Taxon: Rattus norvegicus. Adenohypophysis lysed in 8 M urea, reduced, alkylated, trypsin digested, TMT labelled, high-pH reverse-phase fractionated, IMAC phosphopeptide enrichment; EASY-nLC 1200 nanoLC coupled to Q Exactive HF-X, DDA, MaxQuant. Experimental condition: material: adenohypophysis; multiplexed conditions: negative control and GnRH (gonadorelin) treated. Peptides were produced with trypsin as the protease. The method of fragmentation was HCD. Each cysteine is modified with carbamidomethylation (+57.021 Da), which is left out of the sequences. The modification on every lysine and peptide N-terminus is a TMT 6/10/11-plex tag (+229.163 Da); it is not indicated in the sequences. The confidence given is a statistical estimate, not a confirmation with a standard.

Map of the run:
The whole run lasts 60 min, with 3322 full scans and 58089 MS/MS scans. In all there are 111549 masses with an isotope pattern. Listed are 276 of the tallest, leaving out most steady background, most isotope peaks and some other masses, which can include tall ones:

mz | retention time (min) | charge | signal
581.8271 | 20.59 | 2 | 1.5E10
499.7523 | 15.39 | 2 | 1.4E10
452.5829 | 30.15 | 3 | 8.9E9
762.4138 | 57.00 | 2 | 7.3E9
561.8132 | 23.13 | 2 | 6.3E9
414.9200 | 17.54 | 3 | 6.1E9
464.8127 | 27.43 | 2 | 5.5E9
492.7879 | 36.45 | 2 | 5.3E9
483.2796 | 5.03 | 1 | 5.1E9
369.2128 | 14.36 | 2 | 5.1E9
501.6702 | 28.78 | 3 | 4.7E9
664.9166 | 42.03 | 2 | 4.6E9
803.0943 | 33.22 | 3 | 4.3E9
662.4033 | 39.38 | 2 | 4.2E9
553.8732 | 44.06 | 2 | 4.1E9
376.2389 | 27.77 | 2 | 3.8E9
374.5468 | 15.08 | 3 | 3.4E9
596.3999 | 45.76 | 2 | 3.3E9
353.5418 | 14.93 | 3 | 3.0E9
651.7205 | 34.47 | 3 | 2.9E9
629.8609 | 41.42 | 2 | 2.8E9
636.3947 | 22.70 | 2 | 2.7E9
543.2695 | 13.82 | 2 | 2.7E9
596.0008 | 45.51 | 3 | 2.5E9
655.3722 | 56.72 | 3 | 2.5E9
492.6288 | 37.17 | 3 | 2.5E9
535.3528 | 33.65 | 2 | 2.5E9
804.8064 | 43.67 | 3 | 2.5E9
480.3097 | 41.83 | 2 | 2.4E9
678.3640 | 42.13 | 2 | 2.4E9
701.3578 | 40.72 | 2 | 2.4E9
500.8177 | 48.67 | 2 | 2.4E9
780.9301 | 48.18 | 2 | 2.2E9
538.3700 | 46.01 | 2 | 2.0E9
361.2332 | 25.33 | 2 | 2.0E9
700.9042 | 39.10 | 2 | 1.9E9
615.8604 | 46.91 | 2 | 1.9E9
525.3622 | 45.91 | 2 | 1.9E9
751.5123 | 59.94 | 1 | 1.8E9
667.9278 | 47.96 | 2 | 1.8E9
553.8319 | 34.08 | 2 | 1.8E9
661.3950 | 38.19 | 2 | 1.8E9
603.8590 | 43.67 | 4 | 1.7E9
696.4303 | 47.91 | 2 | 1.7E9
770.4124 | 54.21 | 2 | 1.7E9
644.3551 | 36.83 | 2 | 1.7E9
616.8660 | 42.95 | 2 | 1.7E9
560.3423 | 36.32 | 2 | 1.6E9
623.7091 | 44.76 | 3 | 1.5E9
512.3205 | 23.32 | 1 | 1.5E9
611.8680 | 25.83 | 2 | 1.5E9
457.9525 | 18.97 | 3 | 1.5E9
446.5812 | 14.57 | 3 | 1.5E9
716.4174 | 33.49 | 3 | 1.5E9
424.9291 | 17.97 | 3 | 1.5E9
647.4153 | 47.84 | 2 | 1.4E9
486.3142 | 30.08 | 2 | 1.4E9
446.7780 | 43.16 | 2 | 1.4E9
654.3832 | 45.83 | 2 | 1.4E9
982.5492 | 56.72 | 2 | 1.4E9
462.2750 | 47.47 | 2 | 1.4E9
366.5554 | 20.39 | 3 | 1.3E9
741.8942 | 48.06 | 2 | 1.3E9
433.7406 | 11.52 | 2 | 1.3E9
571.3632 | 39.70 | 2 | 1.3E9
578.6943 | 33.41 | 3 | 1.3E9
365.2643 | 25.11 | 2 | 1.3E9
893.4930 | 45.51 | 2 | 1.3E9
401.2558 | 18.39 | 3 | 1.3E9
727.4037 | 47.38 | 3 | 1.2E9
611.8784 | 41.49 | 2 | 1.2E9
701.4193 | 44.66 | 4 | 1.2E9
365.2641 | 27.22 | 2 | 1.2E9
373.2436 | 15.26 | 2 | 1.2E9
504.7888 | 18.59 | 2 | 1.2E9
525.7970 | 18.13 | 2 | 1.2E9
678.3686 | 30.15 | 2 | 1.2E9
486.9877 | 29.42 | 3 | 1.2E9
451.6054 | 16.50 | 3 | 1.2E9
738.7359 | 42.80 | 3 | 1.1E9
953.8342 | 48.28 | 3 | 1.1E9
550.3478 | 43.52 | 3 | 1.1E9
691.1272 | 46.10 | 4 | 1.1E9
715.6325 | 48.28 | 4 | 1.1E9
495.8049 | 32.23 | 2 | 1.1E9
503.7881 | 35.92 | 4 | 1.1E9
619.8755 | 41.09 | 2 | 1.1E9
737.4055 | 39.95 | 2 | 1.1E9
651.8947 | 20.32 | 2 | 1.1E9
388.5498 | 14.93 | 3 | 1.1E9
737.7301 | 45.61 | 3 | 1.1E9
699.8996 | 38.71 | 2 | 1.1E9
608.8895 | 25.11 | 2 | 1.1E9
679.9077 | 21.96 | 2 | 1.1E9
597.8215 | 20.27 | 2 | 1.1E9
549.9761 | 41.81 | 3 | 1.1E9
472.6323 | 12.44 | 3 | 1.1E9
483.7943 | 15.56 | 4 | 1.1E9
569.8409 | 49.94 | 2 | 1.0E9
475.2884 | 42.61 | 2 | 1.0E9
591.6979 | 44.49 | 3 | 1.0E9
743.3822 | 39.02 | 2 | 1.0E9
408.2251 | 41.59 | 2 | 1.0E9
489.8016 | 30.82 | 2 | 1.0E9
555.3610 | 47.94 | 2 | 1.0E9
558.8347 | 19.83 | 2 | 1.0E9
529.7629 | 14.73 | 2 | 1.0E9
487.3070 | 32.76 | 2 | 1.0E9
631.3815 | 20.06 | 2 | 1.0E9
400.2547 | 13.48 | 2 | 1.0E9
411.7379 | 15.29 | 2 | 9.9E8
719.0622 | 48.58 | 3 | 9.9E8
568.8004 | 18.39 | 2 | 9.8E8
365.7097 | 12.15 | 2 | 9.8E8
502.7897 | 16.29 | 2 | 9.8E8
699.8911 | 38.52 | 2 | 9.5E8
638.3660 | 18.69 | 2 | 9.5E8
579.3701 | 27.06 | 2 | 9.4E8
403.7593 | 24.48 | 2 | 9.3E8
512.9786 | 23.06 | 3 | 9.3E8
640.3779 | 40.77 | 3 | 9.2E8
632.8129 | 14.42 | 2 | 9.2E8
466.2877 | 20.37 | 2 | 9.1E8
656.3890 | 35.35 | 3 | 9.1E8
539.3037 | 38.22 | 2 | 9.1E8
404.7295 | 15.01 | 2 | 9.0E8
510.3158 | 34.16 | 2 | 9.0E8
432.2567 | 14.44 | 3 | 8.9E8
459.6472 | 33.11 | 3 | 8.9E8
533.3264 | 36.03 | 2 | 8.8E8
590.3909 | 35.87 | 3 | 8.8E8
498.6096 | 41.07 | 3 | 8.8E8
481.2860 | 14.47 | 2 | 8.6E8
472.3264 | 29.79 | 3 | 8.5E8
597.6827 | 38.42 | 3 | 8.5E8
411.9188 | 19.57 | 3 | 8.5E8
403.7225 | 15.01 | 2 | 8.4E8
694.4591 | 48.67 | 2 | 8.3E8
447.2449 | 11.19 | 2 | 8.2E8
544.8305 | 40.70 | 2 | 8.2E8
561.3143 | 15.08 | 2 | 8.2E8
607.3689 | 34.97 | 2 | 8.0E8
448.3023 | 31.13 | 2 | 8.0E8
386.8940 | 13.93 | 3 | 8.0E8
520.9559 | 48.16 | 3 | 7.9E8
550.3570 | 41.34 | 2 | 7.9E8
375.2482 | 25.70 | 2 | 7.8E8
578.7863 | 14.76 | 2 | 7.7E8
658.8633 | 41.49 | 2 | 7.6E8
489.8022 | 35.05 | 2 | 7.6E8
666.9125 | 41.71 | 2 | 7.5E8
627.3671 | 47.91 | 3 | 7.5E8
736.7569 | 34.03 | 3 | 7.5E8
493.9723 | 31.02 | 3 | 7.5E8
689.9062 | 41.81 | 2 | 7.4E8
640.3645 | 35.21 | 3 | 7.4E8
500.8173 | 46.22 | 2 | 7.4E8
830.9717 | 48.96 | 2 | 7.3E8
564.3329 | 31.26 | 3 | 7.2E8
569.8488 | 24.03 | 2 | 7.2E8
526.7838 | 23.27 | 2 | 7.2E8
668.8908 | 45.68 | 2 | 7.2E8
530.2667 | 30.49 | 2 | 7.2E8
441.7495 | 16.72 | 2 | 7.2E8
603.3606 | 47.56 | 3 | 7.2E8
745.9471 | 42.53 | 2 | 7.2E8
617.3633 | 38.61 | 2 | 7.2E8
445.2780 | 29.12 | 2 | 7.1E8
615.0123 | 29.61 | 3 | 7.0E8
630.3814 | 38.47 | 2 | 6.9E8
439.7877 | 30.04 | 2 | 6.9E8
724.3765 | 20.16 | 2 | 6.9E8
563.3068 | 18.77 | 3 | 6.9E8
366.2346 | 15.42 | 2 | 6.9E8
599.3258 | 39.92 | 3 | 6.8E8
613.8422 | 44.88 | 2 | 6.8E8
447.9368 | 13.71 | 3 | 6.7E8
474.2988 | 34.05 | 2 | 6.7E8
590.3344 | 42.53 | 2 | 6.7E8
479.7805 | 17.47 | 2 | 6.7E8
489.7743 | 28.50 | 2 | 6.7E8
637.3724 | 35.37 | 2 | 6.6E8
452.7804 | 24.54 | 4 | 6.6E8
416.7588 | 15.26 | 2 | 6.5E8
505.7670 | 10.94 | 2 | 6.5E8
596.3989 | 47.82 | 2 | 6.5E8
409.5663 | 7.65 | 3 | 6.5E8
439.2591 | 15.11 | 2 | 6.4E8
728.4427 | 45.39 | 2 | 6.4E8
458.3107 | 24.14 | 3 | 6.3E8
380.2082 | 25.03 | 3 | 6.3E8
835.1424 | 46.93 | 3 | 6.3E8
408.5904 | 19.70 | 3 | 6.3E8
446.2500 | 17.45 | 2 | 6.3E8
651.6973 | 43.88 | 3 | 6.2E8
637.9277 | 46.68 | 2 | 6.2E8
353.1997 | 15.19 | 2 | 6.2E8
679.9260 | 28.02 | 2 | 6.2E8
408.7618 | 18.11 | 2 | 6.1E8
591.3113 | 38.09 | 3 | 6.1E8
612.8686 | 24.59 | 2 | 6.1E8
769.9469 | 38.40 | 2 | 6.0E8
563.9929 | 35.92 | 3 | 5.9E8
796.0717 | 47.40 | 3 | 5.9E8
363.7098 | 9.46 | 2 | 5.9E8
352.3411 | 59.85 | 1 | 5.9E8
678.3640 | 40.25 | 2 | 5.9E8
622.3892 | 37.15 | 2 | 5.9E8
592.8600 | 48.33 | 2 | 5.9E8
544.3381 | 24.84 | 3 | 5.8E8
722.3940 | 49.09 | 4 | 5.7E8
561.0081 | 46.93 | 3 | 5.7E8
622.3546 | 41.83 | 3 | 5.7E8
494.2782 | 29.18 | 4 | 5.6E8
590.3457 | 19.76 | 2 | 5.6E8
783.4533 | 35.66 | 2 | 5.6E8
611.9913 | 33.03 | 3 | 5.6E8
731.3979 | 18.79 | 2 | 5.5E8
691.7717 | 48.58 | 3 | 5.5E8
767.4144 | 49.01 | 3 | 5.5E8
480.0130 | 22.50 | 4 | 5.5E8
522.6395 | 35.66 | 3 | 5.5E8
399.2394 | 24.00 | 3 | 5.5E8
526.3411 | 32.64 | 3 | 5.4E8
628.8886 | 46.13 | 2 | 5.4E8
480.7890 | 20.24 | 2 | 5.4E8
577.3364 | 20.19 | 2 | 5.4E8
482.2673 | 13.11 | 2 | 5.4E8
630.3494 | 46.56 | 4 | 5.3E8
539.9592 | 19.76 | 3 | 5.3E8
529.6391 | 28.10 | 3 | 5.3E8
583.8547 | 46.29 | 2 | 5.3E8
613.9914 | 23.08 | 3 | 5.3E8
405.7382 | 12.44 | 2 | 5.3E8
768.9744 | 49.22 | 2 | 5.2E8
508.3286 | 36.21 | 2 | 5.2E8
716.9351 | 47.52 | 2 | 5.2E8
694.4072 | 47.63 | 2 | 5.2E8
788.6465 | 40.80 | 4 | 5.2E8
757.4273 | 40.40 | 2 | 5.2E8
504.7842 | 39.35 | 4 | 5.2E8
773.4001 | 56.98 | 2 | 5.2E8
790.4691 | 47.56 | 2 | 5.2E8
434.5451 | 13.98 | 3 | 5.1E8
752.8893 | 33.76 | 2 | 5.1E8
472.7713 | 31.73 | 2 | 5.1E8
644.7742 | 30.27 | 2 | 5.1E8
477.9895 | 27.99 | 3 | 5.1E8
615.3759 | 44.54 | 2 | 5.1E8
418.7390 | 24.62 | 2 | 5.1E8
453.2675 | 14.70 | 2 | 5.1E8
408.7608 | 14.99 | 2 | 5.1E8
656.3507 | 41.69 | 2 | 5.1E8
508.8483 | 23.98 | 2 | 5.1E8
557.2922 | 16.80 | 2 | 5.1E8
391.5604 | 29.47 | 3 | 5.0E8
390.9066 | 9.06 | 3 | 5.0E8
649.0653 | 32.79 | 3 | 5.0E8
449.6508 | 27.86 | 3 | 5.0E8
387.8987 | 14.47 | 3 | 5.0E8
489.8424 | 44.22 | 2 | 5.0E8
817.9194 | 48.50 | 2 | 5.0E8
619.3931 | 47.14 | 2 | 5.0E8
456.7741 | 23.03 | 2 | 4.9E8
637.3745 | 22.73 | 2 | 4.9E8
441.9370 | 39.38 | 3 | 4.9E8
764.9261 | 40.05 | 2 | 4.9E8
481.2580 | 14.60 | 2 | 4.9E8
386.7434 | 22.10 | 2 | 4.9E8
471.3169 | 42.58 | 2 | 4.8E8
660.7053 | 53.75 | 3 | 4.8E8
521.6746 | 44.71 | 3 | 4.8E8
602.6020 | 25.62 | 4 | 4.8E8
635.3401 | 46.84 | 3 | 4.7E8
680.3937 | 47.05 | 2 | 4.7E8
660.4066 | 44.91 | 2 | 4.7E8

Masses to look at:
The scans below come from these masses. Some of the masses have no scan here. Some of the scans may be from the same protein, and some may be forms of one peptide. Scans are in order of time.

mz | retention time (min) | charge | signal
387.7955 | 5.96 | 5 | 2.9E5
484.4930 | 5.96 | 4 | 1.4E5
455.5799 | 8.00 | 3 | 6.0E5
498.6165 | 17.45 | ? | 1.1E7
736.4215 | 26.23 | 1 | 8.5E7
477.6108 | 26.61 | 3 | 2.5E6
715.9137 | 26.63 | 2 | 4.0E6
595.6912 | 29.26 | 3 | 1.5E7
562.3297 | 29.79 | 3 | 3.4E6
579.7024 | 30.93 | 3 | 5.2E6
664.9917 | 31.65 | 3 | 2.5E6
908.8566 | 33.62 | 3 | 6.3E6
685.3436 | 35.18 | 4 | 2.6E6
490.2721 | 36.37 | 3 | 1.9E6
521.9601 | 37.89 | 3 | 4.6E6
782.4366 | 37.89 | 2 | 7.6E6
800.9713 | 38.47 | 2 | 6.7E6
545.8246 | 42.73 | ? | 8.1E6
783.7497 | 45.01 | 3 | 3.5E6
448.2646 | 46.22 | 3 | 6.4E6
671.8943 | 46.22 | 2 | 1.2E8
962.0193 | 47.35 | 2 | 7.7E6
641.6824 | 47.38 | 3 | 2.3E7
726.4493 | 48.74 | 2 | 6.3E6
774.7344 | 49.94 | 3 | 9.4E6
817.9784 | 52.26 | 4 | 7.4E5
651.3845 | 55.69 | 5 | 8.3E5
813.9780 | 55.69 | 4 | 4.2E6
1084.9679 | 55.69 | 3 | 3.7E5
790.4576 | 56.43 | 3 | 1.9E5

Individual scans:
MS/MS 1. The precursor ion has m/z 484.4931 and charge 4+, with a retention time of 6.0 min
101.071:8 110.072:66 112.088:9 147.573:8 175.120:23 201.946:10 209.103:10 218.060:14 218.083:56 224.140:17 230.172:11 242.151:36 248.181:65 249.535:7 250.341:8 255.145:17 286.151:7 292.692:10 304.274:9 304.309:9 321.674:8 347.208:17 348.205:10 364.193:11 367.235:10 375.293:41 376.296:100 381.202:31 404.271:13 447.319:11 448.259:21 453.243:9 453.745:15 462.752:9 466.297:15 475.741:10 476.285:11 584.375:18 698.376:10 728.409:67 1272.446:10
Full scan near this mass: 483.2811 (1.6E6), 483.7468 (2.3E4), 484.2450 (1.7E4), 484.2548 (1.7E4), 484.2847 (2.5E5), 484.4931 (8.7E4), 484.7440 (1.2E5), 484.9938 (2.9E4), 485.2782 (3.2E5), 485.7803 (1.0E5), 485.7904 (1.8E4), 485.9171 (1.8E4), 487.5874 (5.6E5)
Top candidate: HVM[Oxidation]NVHASGDASHTAR
Reliability: highly likely, 90%
Protein: Erythrocyte membrane protein band 4.1-like 3 (Epb41l3, A0A8I6AUN0)
Explained peaks:
175.120	y1
347.208	y3
286.151	y5²⁺
321.674	y6²⁺
367.235	b1
466.297	b2
364.193	b4²⁺
110.072	imm H
112.088	imm R-NH3
230.172	intact tag

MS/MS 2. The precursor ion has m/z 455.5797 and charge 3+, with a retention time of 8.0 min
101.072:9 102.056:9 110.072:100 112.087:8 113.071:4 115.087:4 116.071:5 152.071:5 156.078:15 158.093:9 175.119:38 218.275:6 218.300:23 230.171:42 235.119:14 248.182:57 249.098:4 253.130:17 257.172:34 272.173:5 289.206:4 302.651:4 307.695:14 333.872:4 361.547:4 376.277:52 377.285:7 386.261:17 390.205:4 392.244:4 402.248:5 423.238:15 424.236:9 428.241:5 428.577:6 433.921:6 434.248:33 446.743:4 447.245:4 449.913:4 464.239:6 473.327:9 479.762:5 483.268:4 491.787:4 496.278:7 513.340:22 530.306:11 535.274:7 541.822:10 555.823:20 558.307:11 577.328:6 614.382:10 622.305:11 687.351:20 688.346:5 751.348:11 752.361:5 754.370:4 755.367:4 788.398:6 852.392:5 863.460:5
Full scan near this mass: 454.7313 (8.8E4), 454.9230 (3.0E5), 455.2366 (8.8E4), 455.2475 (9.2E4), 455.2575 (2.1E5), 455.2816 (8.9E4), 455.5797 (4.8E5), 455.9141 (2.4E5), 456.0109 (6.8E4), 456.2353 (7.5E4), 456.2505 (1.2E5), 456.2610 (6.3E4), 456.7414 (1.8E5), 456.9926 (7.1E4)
Top candidate: SM[Oxidation]ASETHK
Reliability: almost certain, 98%
Protein: Poly(U)-binding-splicing factor PUF60 (Puf60, Q9WV25)
Explained peaks:
376.277	y1
513.340	y2
257.172	y2²⁺
614.382	y3
307.695	y3²⁺
464.239	b2
535.274	b3
622.305	b4
751.348	b5
852.392	b6
558.307	b4-CH4SO
687.351	b5-CH4SO
788.398	b6-CH4SO
289.206	a1
434.248	precursor-CH4SO³⁺
449.913	precursor-NH3³⁺
102.056	imm E
110.072	imm H
230.171	intact tag

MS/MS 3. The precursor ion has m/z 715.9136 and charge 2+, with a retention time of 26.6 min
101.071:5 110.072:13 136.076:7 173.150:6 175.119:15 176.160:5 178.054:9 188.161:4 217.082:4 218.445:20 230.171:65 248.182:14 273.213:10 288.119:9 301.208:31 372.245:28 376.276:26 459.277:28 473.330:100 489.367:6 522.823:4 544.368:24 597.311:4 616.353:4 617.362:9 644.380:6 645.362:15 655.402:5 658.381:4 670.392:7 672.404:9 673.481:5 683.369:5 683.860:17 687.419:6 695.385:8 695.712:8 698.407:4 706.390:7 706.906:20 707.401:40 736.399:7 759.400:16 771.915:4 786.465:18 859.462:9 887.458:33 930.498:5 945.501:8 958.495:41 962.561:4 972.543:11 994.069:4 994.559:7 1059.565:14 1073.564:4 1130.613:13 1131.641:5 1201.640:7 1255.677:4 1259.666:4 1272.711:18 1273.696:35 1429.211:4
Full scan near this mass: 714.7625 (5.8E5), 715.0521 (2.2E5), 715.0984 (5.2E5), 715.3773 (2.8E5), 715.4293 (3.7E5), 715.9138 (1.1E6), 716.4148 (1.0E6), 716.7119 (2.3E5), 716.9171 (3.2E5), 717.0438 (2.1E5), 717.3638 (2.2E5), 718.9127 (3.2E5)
Top candidate: AASWNQAPK
Reliability: almost certain, 99%
Protein: Synaptotagmin-13 (Syt13, Q925B5)
Explained peaks:
376.276	y1
473.330	y2
544.368	y3
786.465	y5
972.543	y6
1059.565	y7
1130.613	y8
301.208	b1
372.245	b2
459.277	b3
645.362	b4
759.400	b5
887.458	b6
958.495	b7
655.402	y4-NH3
273.213	a1
617.362	a4
859.462	a6
930.498	a7
706.906	precursor-H2O²⁺
707.401	precursor-NH3²⁺
101.071	imm Q
230.171	intact tag

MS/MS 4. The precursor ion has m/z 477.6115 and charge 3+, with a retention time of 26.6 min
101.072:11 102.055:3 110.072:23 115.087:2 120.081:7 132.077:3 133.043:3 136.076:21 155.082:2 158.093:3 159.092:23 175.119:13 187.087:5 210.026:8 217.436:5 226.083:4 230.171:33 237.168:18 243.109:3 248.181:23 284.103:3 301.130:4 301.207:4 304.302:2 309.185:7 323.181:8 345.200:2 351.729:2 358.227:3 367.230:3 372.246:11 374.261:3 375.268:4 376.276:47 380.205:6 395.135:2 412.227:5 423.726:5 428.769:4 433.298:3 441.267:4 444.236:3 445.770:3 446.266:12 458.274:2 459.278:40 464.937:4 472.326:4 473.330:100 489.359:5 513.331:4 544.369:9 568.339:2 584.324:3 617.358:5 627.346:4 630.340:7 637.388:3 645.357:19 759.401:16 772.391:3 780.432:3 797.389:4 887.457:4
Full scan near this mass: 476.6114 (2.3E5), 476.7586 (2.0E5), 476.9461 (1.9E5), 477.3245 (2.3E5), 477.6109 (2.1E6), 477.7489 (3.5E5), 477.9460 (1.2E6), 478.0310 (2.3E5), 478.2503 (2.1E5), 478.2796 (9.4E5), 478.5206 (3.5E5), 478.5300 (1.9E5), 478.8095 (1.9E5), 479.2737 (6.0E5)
The same neutral mass as scan 3, in a different charge state and at about the same time. Shared peaks include scan 3's b2, b3, b4, b5, b6, y1, y2 and y3.
Top candidate: AASWNQAPK
Reliability: almost certain, 99%
Protein: Synaptotagmin-13 (Syt13, Q925B5)
Explained peaks:
376.276	y1
473.330	y2
237.168	y2²⁺
544.369	y3
301.207	b1
372.246	b2
459.278	b3
645.357	b4
759.401	b5
887.457	b6
441.267	b3-H2O
627.346	b4-H2O
617.358	a4
243.109	internal NQ
301.130	internal WN
101.072	imm Q
159.092	imm W
230.171	intact tag

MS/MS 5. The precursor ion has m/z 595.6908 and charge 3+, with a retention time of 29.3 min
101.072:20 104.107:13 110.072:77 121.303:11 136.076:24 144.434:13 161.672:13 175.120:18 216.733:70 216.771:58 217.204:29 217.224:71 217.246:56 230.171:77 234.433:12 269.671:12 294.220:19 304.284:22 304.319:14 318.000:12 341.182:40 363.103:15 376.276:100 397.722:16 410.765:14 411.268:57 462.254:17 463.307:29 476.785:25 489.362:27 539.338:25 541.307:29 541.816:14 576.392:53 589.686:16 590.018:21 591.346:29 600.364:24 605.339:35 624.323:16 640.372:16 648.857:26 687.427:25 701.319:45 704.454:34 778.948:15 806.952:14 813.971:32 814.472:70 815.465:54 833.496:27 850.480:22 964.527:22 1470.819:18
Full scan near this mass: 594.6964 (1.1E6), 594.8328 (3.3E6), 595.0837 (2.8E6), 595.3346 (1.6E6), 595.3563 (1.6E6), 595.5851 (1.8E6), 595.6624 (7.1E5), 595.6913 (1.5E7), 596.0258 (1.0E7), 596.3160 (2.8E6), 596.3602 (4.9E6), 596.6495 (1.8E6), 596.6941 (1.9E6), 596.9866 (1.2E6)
Top candidate: KYAMEQSIK
Reliability: almost certain, 99%
Protein: Poly(U)-binding-splicing factor PUF60 (Puf60, Q9WV25)
Explained peaks:
376.276	y1
489.362	y2
576.392	y3
704.454	y4
833.496	y5
964.527	y6
294.220	b1²⁺
411.268	b3²⁺
476.785	b4²⁺
541.307	b5²⁺
605.339	b6²⁺
648.857	b7²⁺
687.427	y4-NH3
589.686	precursor-H2O³⁺
590.018	precursor-NH3³⁺
101.072	imm Q
136.076	imm Y
230.171	intact tag

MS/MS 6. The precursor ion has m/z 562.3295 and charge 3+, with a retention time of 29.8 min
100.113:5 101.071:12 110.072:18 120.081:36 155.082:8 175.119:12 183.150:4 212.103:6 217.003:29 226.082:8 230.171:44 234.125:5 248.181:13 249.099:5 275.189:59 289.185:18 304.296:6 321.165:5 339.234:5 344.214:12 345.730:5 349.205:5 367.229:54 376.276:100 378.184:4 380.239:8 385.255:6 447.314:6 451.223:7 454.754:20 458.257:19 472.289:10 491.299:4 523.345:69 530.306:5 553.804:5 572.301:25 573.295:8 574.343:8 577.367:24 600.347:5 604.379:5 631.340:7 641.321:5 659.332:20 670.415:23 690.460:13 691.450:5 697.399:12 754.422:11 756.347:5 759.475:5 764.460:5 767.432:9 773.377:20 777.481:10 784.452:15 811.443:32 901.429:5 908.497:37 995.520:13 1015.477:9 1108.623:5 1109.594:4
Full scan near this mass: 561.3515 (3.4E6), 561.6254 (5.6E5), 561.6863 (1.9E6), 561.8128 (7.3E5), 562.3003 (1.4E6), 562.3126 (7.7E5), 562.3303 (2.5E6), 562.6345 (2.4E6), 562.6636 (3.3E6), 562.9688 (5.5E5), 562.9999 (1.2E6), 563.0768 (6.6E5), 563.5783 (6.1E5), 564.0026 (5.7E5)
Top candidate: HPLLSPGGPQSPLR
Reliability: almost certain, 99%
Protein: Calmodulin regulated spectrin-associated protein family, member 3 (Camsap3, A0A8I6AHT4)
Explained peaks:
175.119	y1
385.255	y3
472.289	y4
600.347	y5
697.399	y6
349.205	y6²⁺
754.422	y7
811.443	y8
908.497	y9
454.754	y9²⁺
995.520	y10
1108.623	y11
367.229	b1
577.367	b3
289.185	b3²⁺
690.460	b4
345.730	b4²⁺
777.481	b5
759.475	b5-H2O
380.239	b5-H2O²⁺
339.234	a1
212.103	internal PGG
101.071	imm Q
110.072	imm H
230.171	intact tag
Probable co-eluting peptide: NNNSNQNFFK, 3+, precursor 562.30. Ions: y1 376.276, b2 458.257, y2 523.345, b3 572.301, b4 659.332, y3 670.415, b5 773.377, y4 784.452, b6 901.429, b7 1015.477

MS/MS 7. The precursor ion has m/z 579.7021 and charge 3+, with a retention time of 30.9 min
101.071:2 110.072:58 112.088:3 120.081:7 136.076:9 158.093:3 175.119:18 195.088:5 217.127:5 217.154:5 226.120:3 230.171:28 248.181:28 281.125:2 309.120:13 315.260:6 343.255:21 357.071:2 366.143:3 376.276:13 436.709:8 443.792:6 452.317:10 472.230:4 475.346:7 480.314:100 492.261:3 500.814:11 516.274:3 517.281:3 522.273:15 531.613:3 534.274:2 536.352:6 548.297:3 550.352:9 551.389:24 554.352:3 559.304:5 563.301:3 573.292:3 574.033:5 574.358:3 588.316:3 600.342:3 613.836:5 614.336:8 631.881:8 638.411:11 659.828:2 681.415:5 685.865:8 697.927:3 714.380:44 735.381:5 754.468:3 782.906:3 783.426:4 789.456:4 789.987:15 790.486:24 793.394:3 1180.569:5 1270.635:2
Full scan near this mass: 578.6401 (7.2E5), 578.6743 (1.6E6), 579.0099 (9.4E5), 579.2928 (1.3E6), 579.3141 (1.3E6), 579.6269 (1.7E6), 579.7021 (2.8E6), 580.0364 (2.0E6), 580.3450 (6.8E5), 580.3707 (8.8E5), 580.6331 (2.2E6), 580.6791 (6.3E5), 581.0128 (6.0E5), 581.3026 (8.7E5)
Top candidate: IKGENVYVK
Reliability: almost certain, 99%
Protein: Erythrocyte membrane protein band 4.1-like 3 (Epb41l3, A0A8I6AUN0)
Explained peaks:
376.276	y1
475.346	y2
638.411	y3
697.927	y8²⁺
343.255	b1
443.792	b4²⁺
500.814	b5²⁺
550.352	b6²⁺
631.881	b7²⁺
681.415	b8²⁺
315.260	a1
136.076	imm Y
230.171	intact tag

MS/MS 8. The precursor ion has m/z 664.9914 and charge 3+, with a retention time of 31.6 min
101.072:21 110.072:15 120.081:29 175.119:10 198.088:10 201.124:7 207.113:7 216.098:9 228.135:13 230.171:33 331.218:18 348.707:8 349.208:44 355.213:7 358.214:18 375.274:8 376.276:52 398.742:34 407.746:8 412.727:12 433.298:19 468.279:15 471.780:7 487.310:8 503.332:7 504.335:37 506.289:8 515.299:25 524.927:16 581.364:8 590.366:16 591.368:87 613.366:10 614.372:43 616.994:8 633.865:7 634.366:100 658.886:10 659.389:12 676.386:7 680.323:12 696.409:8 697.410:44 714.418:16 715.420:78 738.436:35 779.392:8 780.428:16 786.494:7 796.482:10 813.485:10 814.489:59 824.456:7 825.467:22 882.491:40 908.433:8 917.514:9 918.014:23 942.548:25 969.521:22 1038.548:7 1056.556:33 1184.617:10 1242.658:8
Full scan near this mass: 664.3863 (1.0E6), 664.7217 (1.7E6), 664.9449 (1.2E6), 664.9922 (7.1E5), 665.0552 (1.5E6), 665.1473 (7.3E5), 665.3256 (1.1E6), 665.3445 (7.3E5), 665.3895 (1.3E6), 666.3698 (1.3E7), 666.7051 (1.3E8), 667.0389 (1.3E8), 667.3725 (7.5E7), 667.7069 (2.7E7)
Top candidate: THLQDCTEVTCMIR
Reliability: highly likely, 90%
Protein: DENN domain containing 3 (Dennd3, D4A2H4)
Explained peaks:
175.119	y1
680.323	y5
779.392	y6
908.433	y7
331.218	b1
468.279	b2
581.364	b3
355.213	b4²⁺
824.456	b5
412.727	b5²⁺
101.072	imm Q
110.072	imm H
230.171	intact tag

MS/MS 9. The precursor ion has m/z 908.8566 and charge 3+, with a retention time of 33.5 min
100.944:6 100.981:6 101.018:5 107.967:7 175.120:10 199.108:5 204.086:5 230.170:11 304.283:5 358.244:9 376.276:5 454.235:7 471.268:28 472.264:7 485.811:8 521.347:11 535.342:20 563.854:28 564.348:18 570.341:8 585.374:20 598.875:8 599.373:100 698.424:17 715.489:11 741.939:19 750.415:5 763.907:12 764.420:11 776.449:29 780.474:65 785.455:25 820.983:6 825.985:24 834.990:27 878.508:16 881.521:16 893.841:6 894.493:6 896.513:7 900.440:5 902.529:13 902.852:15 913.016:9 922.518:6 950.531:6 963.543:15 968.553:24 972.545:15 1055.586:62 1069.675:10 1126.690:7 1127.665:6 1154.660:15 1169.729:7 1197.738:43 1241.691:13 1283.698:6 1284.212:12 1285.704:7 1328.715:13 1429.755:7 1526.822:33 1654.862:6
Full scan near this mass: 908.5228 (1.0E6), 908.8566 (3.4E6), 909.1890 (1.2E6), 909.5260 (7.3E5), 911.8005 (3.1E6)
Top candidate: QKPTGVGAPTSSVSSTPLVGPAAR at M+1
Reliability: almost certain, 99%
Protein: Symplekin scaffold protein (Sympk, A0A0G2K1E5)
Explained peaks:
175.120	y1
471.268	y5
570.341	y6
780.474	y8
881.521	y9
968.553	y10
1055.586	y11
1154.660	y12
1241.691	y13
1328.715	y14
1429.755	y15
1526.822	y16
763.907	y16²⁺
1654.862	y18
715.489	b2
358.244	b2²⁺
485.811	b5²⁺
1069.675	b6
535.342	b6²⁺
1126.690	b7
563.854	b7²⁺
1197.738	b8
599.373	b8²⁺
698.424	b10²⁺
741.939	b11²⁺
785.455	b12²⁺
834.990	b13²⁺
878.508	b14²⁺
972.545	b16²⁺
454.235	y5-NH3
950.531	y10-H2O
776.449	b12-H2O²⁺
825.985	b13-H2O²⁺
913.016	b15-H2O²⁺
963.543	b16-H2O²⁺
902.529	precursor-H2O³⁺
902.852	precursor-NH3³⁺
199.108	internal PT
230.170	intact tag

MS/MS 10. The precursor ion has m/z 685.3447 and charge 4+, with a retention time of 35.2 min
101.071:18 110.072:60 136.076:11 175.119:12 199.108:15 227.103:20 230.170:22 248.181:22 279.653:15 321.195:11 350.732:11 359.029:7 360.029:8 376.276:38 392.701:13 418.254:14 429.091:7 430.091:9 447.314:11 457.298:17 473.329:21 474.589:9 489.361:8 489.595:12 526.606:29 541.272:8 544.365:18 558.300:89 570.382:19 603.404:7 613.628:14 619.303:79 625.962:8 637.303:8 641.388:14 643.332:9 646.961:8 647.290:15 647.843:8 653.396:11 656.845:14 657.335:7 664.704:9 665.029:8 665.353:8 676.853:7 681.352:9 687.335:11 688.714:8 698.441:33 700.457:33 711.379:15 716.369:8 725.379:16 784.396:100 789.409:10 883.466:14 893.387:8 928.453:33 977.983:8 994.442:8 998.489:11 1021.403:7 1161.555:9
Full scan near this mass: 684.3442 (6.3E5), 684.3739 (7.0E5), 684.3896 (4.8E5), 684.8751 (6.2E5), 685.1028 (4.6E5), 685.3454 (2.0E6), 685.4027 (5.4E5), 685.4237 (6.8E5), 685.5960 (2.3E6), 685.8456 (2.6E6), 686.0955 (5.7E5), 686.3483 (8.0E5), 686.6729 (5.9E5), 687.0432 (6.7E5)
Top candidate: NIIQHFENSHQYDVPEPGTQR
Reliability: almost certain, 99%
Protein: Rho guanine nucleotide exchange factor 11 (Arhgef11, Q9ES67)
Explained peaks:
175.119	y1
558.300	y5
279.653	y5²⁺
784.396	y7
392.701	y7²⁺
883.466	y8
998.489	y9
1161.555	y10
457.298	b2
570.382	b3
698.441	b4
418.254	b5²⁺
656.845	b9²⁺
725.379	b10²⁺
789.409	b11²⁺
526.606	b11³⁺
928.453	b13²⁺
619.303	b13³⁺
977.983	b14²⁺
541.272	y5-NH3
647.843	b9-H2O²⁺
716.369	b10-H2O²⁺
199.108	internal PE-CO
227.103	internal PE
101.071	imm Q
110.072	imm H
136.076	imm Y
230.170	intact tag

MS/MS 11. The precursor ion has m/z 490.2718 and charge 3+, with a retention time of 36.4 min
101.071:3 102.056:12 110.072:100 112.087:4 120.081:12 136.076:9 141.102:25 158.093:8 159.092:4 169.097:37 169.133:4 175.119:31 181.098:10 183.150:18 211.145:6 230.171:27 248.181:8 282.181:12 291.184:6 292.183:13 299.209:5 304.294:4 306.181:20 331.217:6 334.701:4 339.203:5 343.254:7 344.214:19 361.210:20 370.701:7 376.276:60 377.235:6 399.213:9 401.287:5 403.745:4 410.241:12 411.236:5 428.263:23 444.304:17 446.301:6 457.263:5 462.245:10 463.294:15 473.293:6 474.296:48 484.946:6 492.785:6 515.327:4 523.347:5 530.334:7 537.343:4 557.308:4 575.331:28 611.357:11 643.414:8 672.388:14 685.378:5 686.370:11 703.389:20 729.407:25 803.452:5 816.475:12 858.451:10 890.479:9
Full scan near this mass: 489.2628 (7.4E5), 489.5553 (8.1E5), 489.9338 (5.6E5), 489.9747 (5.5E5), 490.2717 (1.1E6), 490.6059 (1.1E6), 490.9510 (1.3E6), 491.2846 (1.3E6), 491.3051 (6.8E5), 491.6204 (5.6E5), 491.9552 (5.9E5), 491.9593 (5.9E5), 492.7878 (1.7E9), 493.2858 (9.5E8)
Top candidate: MIHEGPLTWR
Reliability: almost certain, 99%
Protein: Rho guanine nucleotide exchange factor 11 (Arhgef11, Q9ES67)
Explained peaks:
175.119	y1
462.245	y3
575.331	y4
672.388	y5
729.407	y6
858.451	y7
361.210	b1
474.296	b2
611.357	b3
306.181	b3²⁺
370.701	b4²⁺
399.213	b5²⁺
158.093	y1-NH3
446.301	a2
183.150	internal PL-CO
211.145	internal PL
102.056	imm E
110.072	imm H
112.087	imm R-NH3
159.092	imm W
230.171	intact tag

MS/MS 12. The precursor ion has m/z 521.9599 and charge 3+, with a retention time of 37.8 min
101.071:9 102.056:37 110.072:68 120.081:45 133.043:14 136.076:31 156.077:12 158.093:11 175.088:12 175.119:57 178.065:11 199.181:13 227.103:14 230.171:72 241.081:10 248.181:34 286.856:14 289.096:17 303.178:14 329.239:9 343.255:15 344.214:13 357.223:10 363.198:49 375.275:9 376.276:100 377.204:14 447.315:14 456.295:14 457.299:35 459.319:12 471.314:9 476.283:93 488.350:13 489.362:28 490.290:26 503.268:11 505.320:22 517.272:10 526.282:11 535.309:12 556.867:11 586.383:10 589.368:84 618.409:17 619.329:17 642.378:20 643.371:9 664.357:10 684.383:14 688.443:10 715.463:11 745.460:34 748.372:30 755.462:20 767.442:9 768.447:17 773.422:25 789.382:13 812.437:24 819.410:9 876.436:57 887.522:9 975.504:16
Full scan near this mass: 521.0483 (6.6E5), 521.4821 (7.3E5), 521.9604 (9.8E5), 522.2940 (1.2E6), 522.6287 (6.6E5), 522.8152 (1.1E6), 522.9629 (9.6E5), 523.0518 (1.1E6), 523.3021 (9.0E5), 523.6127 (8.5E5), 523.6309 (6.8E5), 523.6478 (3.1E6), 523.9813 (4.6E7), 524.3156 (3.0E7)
Top candidate: M[Oxidation]IEEAGVIISTR
Reliability: almost certain, 99%
Protein: Cytosolic acyl coenzyme A thioester hydrolase (Acot7, Q64559)
Explained peaks:
175.119	y1
363.198	y3
476.283	y4
589.368	y5
688.443	y6
745.460	y7
377.204	b1
490.290	b2
619.329	b3
748.372	b4
819.410	b5
876.436	b6
975.504	b7
158.093	y1-NH3
812.437	b6-CH4SO
102.056	imm E
230.171	intact tag

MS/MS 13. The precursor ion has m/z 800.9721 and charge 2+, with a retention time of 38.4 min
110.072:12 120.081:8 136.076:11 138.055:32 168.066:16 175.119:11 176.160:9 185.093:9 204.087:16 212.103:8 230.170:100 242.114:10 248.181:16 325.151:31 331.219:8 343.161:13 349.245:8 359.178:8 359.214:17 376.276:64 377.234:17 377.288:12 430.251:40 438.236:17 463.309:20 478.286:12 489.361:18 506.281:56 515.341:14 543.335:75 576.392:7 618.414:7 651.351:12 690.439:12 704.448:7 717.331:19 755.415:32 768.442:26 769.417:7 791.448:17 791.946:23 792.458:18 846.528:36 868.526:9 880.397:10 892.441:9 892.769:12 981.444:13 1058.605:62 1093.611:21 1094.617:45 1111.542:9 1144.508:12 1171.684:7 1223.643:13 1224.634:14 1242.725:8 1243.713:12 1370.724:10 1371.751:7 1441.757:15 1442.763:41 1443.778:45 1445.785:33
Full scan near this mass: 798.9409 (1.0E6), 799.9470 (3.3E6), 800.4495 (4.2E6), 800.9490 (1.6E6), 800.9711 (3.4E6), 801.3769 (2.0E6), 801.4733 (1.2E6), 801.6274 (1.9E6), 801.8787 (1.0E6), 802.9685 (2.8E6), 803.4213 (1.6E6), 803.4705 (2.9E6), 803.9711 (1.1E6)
Top candidate: EALPDGVNISK
Reliability: almost certain, 99%
Protein: DNA polymerase epsilon subunit 3 (Pole3, Q642A5)
Explained peaks:
376.276	y1
463.309	y2
576.392	y3
690.439	y4
846.528	y6
1058.605	y8
1171.684	y9
1242.725	y10
359.214	b1
430.251	b2
543.335	b3
755.415	b5
331.219	a1
515.341	a3
792.458	precursor-NH3²⁺
230.170	intact tag

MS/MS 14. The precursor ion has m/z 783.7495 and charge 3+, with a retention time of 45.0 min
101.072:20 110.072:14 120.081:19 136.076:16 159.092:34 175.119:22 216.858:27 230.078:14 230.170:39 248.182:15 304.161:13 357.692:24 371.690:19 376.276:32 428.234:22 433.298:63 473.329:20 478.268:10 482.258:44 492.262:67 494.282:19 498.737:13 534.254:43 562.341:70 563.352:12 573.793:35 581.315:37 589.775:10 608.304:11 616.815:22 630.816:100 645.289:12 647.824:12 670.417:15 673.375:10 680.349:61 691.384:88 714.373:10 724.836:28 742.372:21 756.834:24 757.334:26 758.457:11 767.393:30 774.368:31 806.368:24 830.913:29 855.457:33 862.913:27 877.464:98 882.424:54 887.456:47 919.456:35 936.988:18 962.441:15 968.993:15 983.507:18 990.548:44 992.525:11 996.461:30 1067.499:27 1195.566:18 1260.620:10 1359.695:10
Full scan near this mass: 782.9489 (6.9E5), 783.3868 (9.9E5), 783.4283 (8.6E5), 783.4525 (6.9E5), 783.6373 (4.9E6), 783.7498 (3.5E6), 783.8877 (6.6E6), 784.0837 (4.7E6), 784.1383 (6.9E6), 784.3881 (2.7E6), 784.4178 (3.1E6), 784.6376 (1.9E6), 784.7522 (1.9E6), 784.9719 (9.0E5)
Top candidate: DHPYIQYNVLWEEGK
Reliability: almost certain, 99%
Protein: Symplekin scaffold protein (Sympk, A0A0G2K1E5)
Explained peaks:
376.276	y1
433.298	y2
562.341	y3
691.384	y4
877.464	y5
990.548	y6
482.258	b2
742.372	b4
371.690	b4²⁺
855.457	b5
428.234	b5²⁺
492.262	b6²⁺
573.793	b7²⁺
1260.620	b8
630.816	b8²⁺
1359.695	b9
680.349	b9²⁺
673.375	y4-H2O
101.072	imm Q
110.072	imm H
136.076	imm Y
159.092	imm W
230.170	intact tag
Probable co-eluting peptide: TYSWDNAQVILVGNKCDM[Oxidation]EEER, 4+, precursor 783.64. Ions: y1 175.119, y2 304.161, b2 494.282, b3 581.315, b4 767.393, b5 882.424, b6 996.461, b7 1067.499, b8 1195.566

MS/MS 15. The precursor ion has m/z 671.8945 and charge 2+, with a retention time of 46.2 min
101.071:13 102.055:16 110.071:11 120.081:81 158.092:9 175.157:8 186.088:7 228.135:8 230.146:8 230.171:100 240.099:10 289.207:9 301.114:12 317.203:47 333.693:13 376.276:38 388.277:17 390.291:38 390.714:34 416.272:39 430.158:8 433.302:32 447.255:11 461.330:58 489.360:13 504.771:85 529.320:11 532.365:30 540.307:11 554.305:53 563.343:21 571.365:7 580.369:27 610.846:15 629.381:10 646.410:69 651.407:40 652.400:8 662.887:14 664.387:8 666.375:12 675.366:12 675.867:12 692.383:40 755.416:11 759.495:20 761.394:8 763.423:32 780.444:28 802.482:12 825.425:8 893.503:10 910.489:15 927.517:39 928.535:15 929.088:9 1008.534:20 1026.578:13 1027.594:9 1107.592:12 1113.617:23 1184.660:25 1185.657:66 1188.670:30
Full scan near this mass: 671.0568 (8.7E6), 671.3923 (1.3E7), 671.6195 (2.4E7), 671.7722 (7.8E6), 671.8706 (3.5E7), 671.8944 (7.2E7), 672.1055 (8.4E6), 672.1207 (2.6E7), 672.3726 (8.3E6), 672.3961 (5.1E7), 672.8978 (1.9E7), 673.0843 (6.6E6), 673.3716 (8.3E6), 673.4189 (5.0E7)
Top candidate: SVFEAFGK
Reliability: almost certain, 99%
Protein: Poly(U)-binding-splicing factor PUF60 (Puf60, Q9WV25)
Explained peaks:
376.276	y1
433.302	y2
580.369	y3
651.407	y4
780.444	y5
927.517	y6
1026.578	y7
317.203	b1
416.272	b2
563.343	b3
692.383	b4
763.423	b5
910.489	b6
289.207	a1
388.277	a2
664.387	a4
662.887	precursor-H2O²⁺
102.055	imm E
120.081	imm F
230.171	intact tag

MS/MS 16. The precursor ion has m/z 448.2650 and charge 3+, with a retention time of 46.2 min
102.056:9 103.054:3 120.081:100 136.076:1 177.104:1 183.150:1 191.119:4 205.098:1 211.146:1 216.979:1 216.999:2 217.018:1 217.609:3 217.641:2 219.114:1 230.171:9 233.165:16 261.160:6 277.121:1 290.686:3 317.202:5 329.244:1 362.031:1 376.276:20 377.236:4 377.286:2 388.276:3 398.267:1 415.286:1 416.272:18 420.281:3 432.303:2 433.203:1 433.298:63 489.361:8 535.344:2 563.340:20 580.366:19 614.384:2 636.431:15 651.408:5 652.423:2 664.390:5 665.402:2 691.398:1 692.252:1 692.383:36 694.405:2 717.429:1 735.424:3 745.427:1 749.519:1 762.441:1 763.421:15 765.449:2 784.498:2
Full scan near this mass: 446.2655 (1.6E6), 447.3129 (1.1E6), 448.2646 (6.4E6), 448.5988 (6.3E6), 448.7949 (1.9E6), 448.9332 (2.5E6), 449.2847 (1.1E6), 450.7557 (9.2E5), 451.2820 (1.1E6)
The same neutral mass as scan 15, in a different charge state and at about the same time. The peaks in common include scan 15's b2, b3, b4, b5, y1, y2, y3 and y4.
Top candidate: SVFEAFGK
Reliability: almost certain, 99%
Protein: Poly(U)-binding-splicing factor PUF60 (Puf60, Q9WV25)
Explained peaks:
376.276	y1
433.298	y2
580.366	y3
290.686	y3²⁺
651.408	y4
317.202	b1
416.272	b2
563.340	b3
692.383	b4
763.421	b5
415.286	y2-H2O
762.441	y5-H2O
388.276	a2
535.344	a3
664.390	a4
735.424	a5
177.104	internal FG-CO
191.119	internal AF-CO
205.098	internal FG
219.114	internal AF
277.121	internal FE
102.056	imm E
120.081	imm F
230.171	intact tag

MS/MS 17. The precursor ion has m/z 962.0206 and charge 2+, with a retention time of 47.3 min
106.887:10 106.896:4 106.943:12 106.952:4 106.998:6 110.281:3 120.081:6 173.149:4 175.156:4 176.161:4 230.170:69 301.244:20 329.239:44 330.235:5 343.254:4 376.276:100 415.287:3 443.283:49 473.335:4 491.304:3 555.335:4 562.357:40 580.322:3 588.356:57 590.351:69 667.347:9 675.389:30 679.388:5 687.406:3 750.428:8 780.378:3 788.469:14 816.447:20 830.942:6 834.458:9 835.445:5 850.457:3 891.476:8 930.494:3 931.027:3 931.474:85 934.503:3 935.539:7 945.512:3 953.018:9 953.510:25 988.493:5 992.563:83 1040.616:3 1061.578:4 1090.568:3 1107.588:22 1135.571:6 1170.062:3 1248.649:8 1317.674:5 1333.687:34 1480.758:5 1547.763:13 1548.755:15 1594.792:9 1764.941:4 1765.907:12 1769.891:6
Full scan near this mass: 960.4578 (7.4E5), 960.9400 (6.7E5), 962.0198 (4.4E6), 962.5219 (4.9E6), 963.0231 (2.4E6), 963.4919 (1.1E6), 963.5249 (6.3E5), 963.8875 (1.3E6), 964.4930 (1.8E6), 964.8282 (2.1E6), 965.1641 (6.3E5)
Top candidate: VNFPEN[Deamidated]GFLSPDK
Reliability: almost certain, 99%
Protein: DnaJ homolog subfamily A member 1 (Dnaja1, P63036)
Explained peaks:
376.276	y1
491.304	y2
588.356	y3
675.389	y4
788.469	y5
935.539	y6
992.563	y7
1107.588	y8
1333.687	y10
667.347	y10²⁺
1480.758	y11
1594.792	y12
329.239	b1
443.283	b2
590.351	b3
687.406	b4
816.447	b5
931.474	b6
988.493	b7
1135.571	b8
1248.649	b9
1547.763	b12
1090.568	y8-NH3
1317.674	b10-H2O
301.244	a1
415.287	a2
562.357	a3
953.018	precursor-H2O²⁺
953.510	precursor-NH3²⁺
120.081	imm F
230.170	intact tag
1548.755	b12 M+1

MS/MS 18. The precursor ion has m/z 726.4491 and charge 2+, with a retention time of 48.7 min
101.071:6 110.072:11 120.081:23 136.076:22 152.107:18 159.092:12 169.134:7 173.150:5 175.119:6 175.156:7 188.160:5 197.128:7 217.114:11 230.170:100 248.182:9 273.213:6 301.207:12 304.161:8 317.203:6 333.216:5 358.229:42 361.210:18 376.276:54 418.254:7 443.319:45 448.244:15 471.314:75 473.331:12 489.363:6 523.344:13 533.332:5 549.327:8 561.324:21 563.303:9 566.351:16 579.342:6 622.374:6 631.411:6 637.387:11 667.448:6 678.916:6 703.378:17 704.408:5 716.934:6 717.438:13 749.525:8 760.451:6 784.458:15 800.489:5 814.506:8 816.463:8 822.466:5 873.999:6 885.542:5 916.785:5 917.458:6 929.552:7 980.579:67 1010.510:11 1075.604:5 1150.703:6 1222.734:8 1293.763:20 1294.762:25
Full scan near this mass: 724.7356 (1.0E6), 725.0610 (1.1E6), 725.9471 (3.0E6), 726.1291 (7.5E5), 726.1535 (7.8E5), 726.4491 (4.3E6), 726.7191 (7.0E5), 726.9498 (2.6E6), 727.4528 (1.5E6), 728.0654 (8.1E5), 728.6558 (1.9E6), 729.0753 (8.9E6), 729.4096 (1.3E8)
Top candidate: STLGDLIFK
Reliability: almost certain, 99%
Protein: Symplekin scaffold protein (Sympk, A0A0G2K1E5)
Explained peaks:
376.276	y1
523.344	y2
749.525	y4
317.203	b1
418.254	b2
703.378	b5
816.463	b6
929.552	b7
717.438	precursor-H2O²⁺
120.081	imm F
230.170	intact tag

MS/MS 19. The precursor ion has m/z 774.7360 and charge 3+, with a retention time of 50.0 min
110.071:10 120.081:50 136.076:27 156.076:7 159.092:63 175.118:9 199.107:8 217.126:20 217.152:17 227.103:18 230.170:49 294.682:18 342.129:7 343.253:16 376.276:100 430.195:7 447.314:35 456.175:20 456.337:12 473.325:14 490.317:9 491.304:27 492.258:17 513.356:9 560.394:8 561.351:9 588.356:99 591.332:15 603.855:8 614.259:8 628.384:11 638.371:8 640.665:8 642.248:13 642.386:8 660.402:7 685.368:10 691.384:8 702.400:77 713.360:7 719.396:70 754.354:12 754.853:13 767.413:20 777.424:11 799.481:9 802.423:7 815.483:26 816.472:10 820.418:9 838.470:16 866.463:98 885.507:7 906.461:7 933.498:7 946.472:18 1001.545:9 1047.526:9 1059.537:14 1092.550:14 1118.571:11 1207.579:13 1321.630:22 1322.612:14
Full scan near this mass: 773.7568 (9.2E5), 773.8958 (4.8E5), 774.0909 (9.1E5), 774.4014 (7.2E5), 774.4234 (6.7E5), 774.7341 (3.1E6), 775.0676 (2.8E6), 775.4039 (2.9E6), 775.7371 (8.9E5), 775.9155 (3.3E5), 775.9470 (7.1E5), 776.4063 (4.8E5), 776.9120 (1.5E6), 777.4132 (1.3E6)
Top candidate: FDVQFPEN[Deamidated]NWINPDK
Reliability: highly likely, 90%
Could also be: FDVQFPENN[Deamidated]WINPDK [less likely, 10%]
The doubt is over which residue is modified.
Protein: DnaJ homolog subfamily A member 2 (Dnaja2, O35824)
Explained peaks (first sequence):
376.276	y1
491.304	y2
588.356	y3
294.682	y3²⁺
702.400	y4
815.483	y5
492.258	b2
591.332	b3
719.396	b4
866.463	b5
1092.550	b7
1207.579	b8
1321.630	b9
685.368	y4-NH3
838.470	a5
199.107	internal PE-CO
227.103	internal PE
342.129	internal PEN[Deamidated]
456.175	internal PEN[Deamidated]N
642.248	internal PEN[Deamidated]NW
120.081	imm F
159.092	imm W
230.170	intact tag

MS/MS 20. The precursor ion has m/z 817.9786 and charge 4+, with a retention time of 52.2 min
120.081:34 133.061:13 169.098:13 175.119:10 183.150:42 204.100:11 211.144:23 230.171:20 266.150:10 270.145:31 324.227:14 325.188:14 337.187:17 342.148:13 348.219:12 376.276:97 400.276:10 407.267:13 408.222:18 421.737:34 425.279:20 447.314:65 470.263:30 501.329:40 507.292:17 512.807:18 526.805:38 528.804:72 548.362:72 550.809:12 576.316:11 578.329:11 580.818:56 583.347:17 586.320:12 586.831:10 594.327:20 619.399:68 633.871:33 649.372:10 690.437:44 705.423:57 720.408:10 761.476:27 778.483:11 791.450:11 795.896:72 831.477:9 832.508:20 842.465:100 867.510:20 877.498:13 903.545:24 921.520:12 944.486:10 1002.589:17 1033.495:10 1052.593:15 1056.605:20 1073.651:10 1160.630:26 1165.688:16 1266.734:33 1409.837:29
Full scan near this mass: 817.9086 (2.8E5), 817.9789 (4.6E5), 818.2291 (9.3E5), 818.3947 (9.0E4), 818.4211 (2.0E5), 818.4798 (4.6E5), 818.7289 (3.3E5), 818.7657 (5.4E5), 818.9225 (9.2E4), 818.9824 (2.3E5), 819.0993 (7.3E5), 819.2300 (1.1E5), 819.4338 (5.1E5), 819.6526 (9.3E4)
Top candidate: AVTPPM[Oxidation]PLLTPATPGGLPPAAAVAAAAATAK
Reliability: almost certain, 99%
Protein: Poly(U)-binding-splicing factor PUF60 (Puf60, Q9WV25)
Explained peaks:
376.276	y1
447.314	y2
548.362	y3
619.399	y4
690.437	y5
761.476	y6
832.508	y7
903.545	y8
1073.651	y10
1409.837	y14
705.423	y14²⁺
867.510	y18²⁺
400.276	b2
501.329	b3
842.465	b6
1052.593	b8
1165.688	b9
1266.734	b10
169.098	internal PA
183.150	internal PL-CO
211.144	internal PL
266.150	internal PPA
270.145	internal TPA
324.227	internal PLL
325.188	internal PGGL
337.187	internal PPAA
342.148	internal PPM[Oxidation]
408.222	internal PPAAA
425.279	internal PLLT
507.292	internal PPAAAV
230.171	intact tag

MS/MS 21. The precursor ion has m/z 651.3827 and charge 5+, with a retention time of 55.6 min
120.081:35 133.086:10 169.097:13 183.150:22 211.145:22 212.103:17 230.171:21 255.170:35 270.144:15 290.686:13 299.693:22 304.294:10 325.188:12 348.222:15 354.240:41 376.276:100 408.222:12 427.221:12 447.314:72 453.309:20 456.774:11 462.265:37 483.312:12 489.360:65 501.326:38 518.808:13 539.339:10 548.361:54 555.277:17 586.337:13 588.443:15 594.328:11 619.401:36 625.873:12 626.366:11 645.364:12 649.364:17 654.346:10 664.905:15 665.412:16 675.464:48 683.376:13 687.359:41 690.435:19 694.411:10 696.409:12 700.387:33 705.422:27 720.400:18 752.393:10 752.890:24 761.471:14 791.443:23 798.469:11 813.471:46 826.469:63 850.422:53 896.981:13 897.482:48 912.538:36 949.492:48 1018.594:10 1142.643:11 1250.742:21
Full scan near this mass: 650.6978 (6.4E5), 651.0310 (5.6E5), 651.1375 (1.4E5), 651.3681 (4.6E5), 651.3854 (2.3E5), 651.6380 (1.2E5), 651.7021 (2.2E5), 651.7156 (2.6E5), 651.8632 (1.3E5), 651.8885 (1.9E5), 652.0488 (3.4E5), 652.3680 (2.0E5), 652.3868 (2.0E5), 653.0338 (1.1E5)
Relative to scan 20, the neutral mass is about 16.01 Da lighter. The peaks in common include that scan's b3, y1, y2, y3, y4, y5, y6 and y14²⁺. Moved by the same mass: that scan's b6 to 826.469, b10 to 1250.742.
Top candidate: AVTPPMPLLTPATPGGLPPAAAVAAAAATAK
Reliability: highly likely, 90%
Protein: Poly(U)-binding-splicing factor PUF60 (Puf60, Q9WV25)
Explained peaks:
376.276	y1
447.314	y2
548.361	y3
619.401	y4
690.435	y5
761.471	y6
705.422	y14²⁺
501.326	b3
826.469	b6
1250.742	b10
696.409	y14-H2O²⁺
483.312	b3-H2O
1018.594	b8-H2O
212.103	internal PGG
270.144	internal TPA
325.188	internal PGGL
408.222	internal PPAAA
230.171	intact tag

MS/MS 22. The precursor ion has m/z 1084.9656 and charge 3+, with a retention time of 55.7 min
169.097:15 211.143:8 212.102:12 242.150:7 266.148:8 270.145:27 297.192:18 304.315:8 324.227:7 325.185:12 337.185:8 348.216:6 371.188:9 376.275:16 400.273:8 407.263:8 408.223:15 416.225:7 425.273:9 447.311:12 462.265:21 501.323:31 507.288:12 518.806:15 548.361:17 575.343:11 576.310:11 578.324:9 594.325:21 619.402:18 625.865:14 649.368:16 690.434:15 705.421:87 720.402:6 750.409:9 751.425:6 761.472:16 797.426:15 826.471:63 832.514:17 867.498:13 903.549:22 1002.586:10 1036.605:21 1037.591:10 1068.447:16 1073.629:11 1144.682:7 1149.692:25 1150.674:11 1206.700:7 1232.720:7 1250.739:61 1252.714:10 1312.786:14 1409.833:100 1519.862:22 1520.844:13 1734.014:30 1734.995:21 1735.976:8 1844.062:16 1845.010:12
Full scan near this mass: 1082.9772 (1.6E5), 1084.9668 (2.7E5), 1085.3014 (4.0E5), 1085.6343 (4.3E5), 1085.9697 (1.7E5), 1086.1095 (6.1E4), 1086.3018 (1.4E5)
The same neutral mass as scan 21, at another charge and at about the same time. Recurring here: scan 21's b10, y1, y2, y3, y4, y5, y6 and y14²⁺.
Top candidate: AVTPPMPLLTPATPGGLPPAAAVAAAAATAK
Reliability: almost certain, 99%
Protein: Poly(U)-binding-splicing factor PUF60 (Puf60, Q9WV25)
Explained peaks:
376.275	y1
447.311	y2
548.361	y3
619.402	y4
690.434	y5
761.472	y6
832.514	y7
903.549	y8
1144.682	y11
1312.786	y13
1409.833	y14
705.421	y14²⁺
1734.014	y18
400.273	b2
501.323	b3
826.471	b6
1036.605	b8
1149.692	b9
1250.739	b10
1519.862	b13
1844.062	b17
1232.720	b10-H2O
169.097	internal PA
211.143	internal PL
212.102	internal PGG
242.150	internal AAV
266.148	internal PPA
270.145	internal TPA
324.227	internal PLL
325.185	internal PGGL
337.185	internal PPAA
408.223	internal PPAAA
425.273	internal PLLT

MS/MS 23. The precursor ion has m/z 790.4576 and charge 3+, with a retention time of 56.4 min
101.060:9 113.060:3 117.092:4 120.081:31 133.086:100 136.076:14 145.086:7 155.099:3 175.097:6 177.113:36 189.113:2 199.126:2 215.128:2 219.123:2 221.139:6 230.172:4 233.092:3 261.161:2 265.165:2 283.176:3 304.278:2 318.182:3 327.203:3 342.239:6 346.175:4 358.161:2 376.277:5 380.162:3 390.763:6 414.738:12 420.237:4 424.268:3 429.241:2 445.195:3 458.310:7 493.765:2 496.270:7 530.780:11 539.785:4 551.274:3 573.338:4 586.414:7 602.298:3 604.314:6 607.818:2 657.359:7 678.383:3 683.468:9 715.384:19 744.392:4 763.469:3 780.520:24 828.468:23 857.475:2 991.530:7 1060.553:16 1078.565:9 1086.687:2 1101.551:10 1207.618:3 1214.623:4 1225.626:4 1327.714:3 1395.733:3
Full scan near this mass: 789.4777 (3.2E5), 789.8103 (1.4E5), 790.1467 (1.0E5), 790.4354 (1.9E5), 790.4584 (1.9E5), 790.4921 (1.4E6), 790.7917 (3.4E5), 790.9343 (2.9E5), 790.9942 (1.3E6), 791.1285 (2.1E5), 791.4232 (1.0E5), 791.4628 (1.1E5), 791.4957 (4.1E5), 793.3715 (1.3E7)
Top candidate: GCPLSLEDLLYVPPPLK
Reliability: almost certain, 99%
Protein: Calmodulin regulated spectrin-associated protein family, member 3 (Camsap3, A0A8I6AHT4)
Explained peaks:
376.277	y1
586.414	y3
683.468	y4
342.239	y4²⁺
780.520	y5
390.763	y5²⁺
657.359	b4
744.392	b5
857.475	b6
1101.551	b8
1214.623	b9
1327.714	b10
136.076	imm Y
230.172	intact tag

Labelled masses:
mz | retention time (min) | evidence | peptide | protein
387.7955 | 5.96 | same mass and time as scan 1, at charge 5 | HVM[Oxidation]NVHASGDASHTAR | Epb41l3
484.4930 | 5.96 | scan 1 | HVM[Oxidation]NVHASGDASHTAR | Epb41l3
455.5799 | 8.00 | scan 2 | SM[Oxidation]ASETHK | Puf60
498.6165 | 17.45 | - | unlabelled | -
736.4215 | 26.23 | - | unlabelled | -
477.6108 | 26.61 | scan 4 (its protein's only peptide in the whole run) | AASWNQAPK | Syt13 (rests on one peptide)
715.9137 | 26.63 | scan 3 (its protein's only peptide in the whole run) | AASWNQAPK | Syt13 (rests on one peptide)
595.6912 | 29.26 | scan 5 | KYAMEQSIK | Puf60
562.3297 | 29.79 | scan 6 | HPLLSPGGPQSPLR | Camsap3
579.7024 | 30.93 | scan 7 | IKGENVYVK | Epb41l3
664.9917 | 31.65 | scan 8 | THLQDCTEVTCMIR | Dennd3
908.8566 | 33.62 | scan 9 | QKPTGVGAPTSSVSSTPLVGPAAR at M+1 | Sympk
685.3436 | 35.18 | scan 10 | NIIQHFENSHQYDVPEPGTQR | Arhgef11
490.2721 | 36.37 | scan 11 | MIHEGPLTWR | Arhgef11
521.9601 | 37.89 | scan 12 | M[Oxidation]IEEAGVIISTR | Acot7
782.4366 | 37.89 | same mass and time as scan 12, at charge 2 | M[Oxidation]IEEAGVIISTR | Acot7
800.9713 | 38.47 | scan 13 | EALPDGVNISK | Pole3
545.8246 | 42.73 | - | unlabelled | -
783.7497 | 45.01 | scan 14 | DHPYIQYNVLWEEGK | Sympk
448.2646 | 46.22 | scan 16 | SVFEAFGK | Puf60
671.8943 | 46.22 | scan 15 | SVFEAFGK | Puf60
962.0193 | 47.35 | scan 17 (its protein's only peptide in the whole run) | VNFPEN[Deamidated]GFLSPDK | Dnaja1 (rests on one peptide)
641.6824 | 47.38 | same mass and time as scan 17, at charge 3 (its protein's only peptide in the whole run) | VNFPEN[Deamidated]GFLSPDK | Dnaja1 (rests on one peptide)
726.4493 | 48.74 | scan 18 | STLGDLIFK | Sympk
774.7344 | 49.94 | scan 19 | FDVQFPEN[Deamidated]NWINPDK (site uncertain) | Dnaja2
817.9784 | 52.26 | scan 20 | AVTPPM[Oxidation]PLLTPATPGGLPPAAAVAAAAATAK | Puf60
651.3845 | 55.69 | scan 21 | AVTPPMPLLTPATPGGLPPAAAVAAAAATAK | Puf60
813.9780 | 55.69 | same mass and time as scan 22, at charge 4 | AVTPPMPLLTPATPGGLPPAAAVAAAAATAK | Puf60
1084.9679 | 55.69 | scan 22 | AVTPPMPLLTPATPGGLPPAAAVAAAAATAK | Puf60
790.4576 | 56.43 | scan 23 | GCPLSLEDLLYVPPPLK | Camsap3

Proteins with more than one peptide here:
- Scans 1 and 7: 2 peptides of Erythrocyte membrane protein band 4.1-like 3 (Epb41l3, A0A8I6AUN0). These scans cover residues 542-550 and 700-715 of its 927 residues.
- Scans 2, 5, 15, 16, 20, 21 and 22: 4 peptides of Poly(U)-binding-splicing factor PUF60 (Puf60, Q9WV25). These scans cover residues 77-85, 249-256, 307-337 and 525-532 of its 564 residues.
- Scans 6 and 23: 2 peptides of Calmodulin regulated spectrin-associated protein family, member 3 (Camsap3, A0A8I6AHT4). These scans cover residues 311-327 and 386-399 of its 1281 residues.
- Scans 9, 14 and 18: 3 peptides of Symplekin scaffold protein (Sympk, A0A0G2K1E5). These scans cover residues 337-351, 815-823 and 1283-1306 of its 1398 residues.
- Scans 10 and 11: 2 peptides of Rho guanine nucleotide exchange factor 11 (Arhgef11, Q9ES67). These scans cover residues 575-595 and 974-983 of its 1527 residues.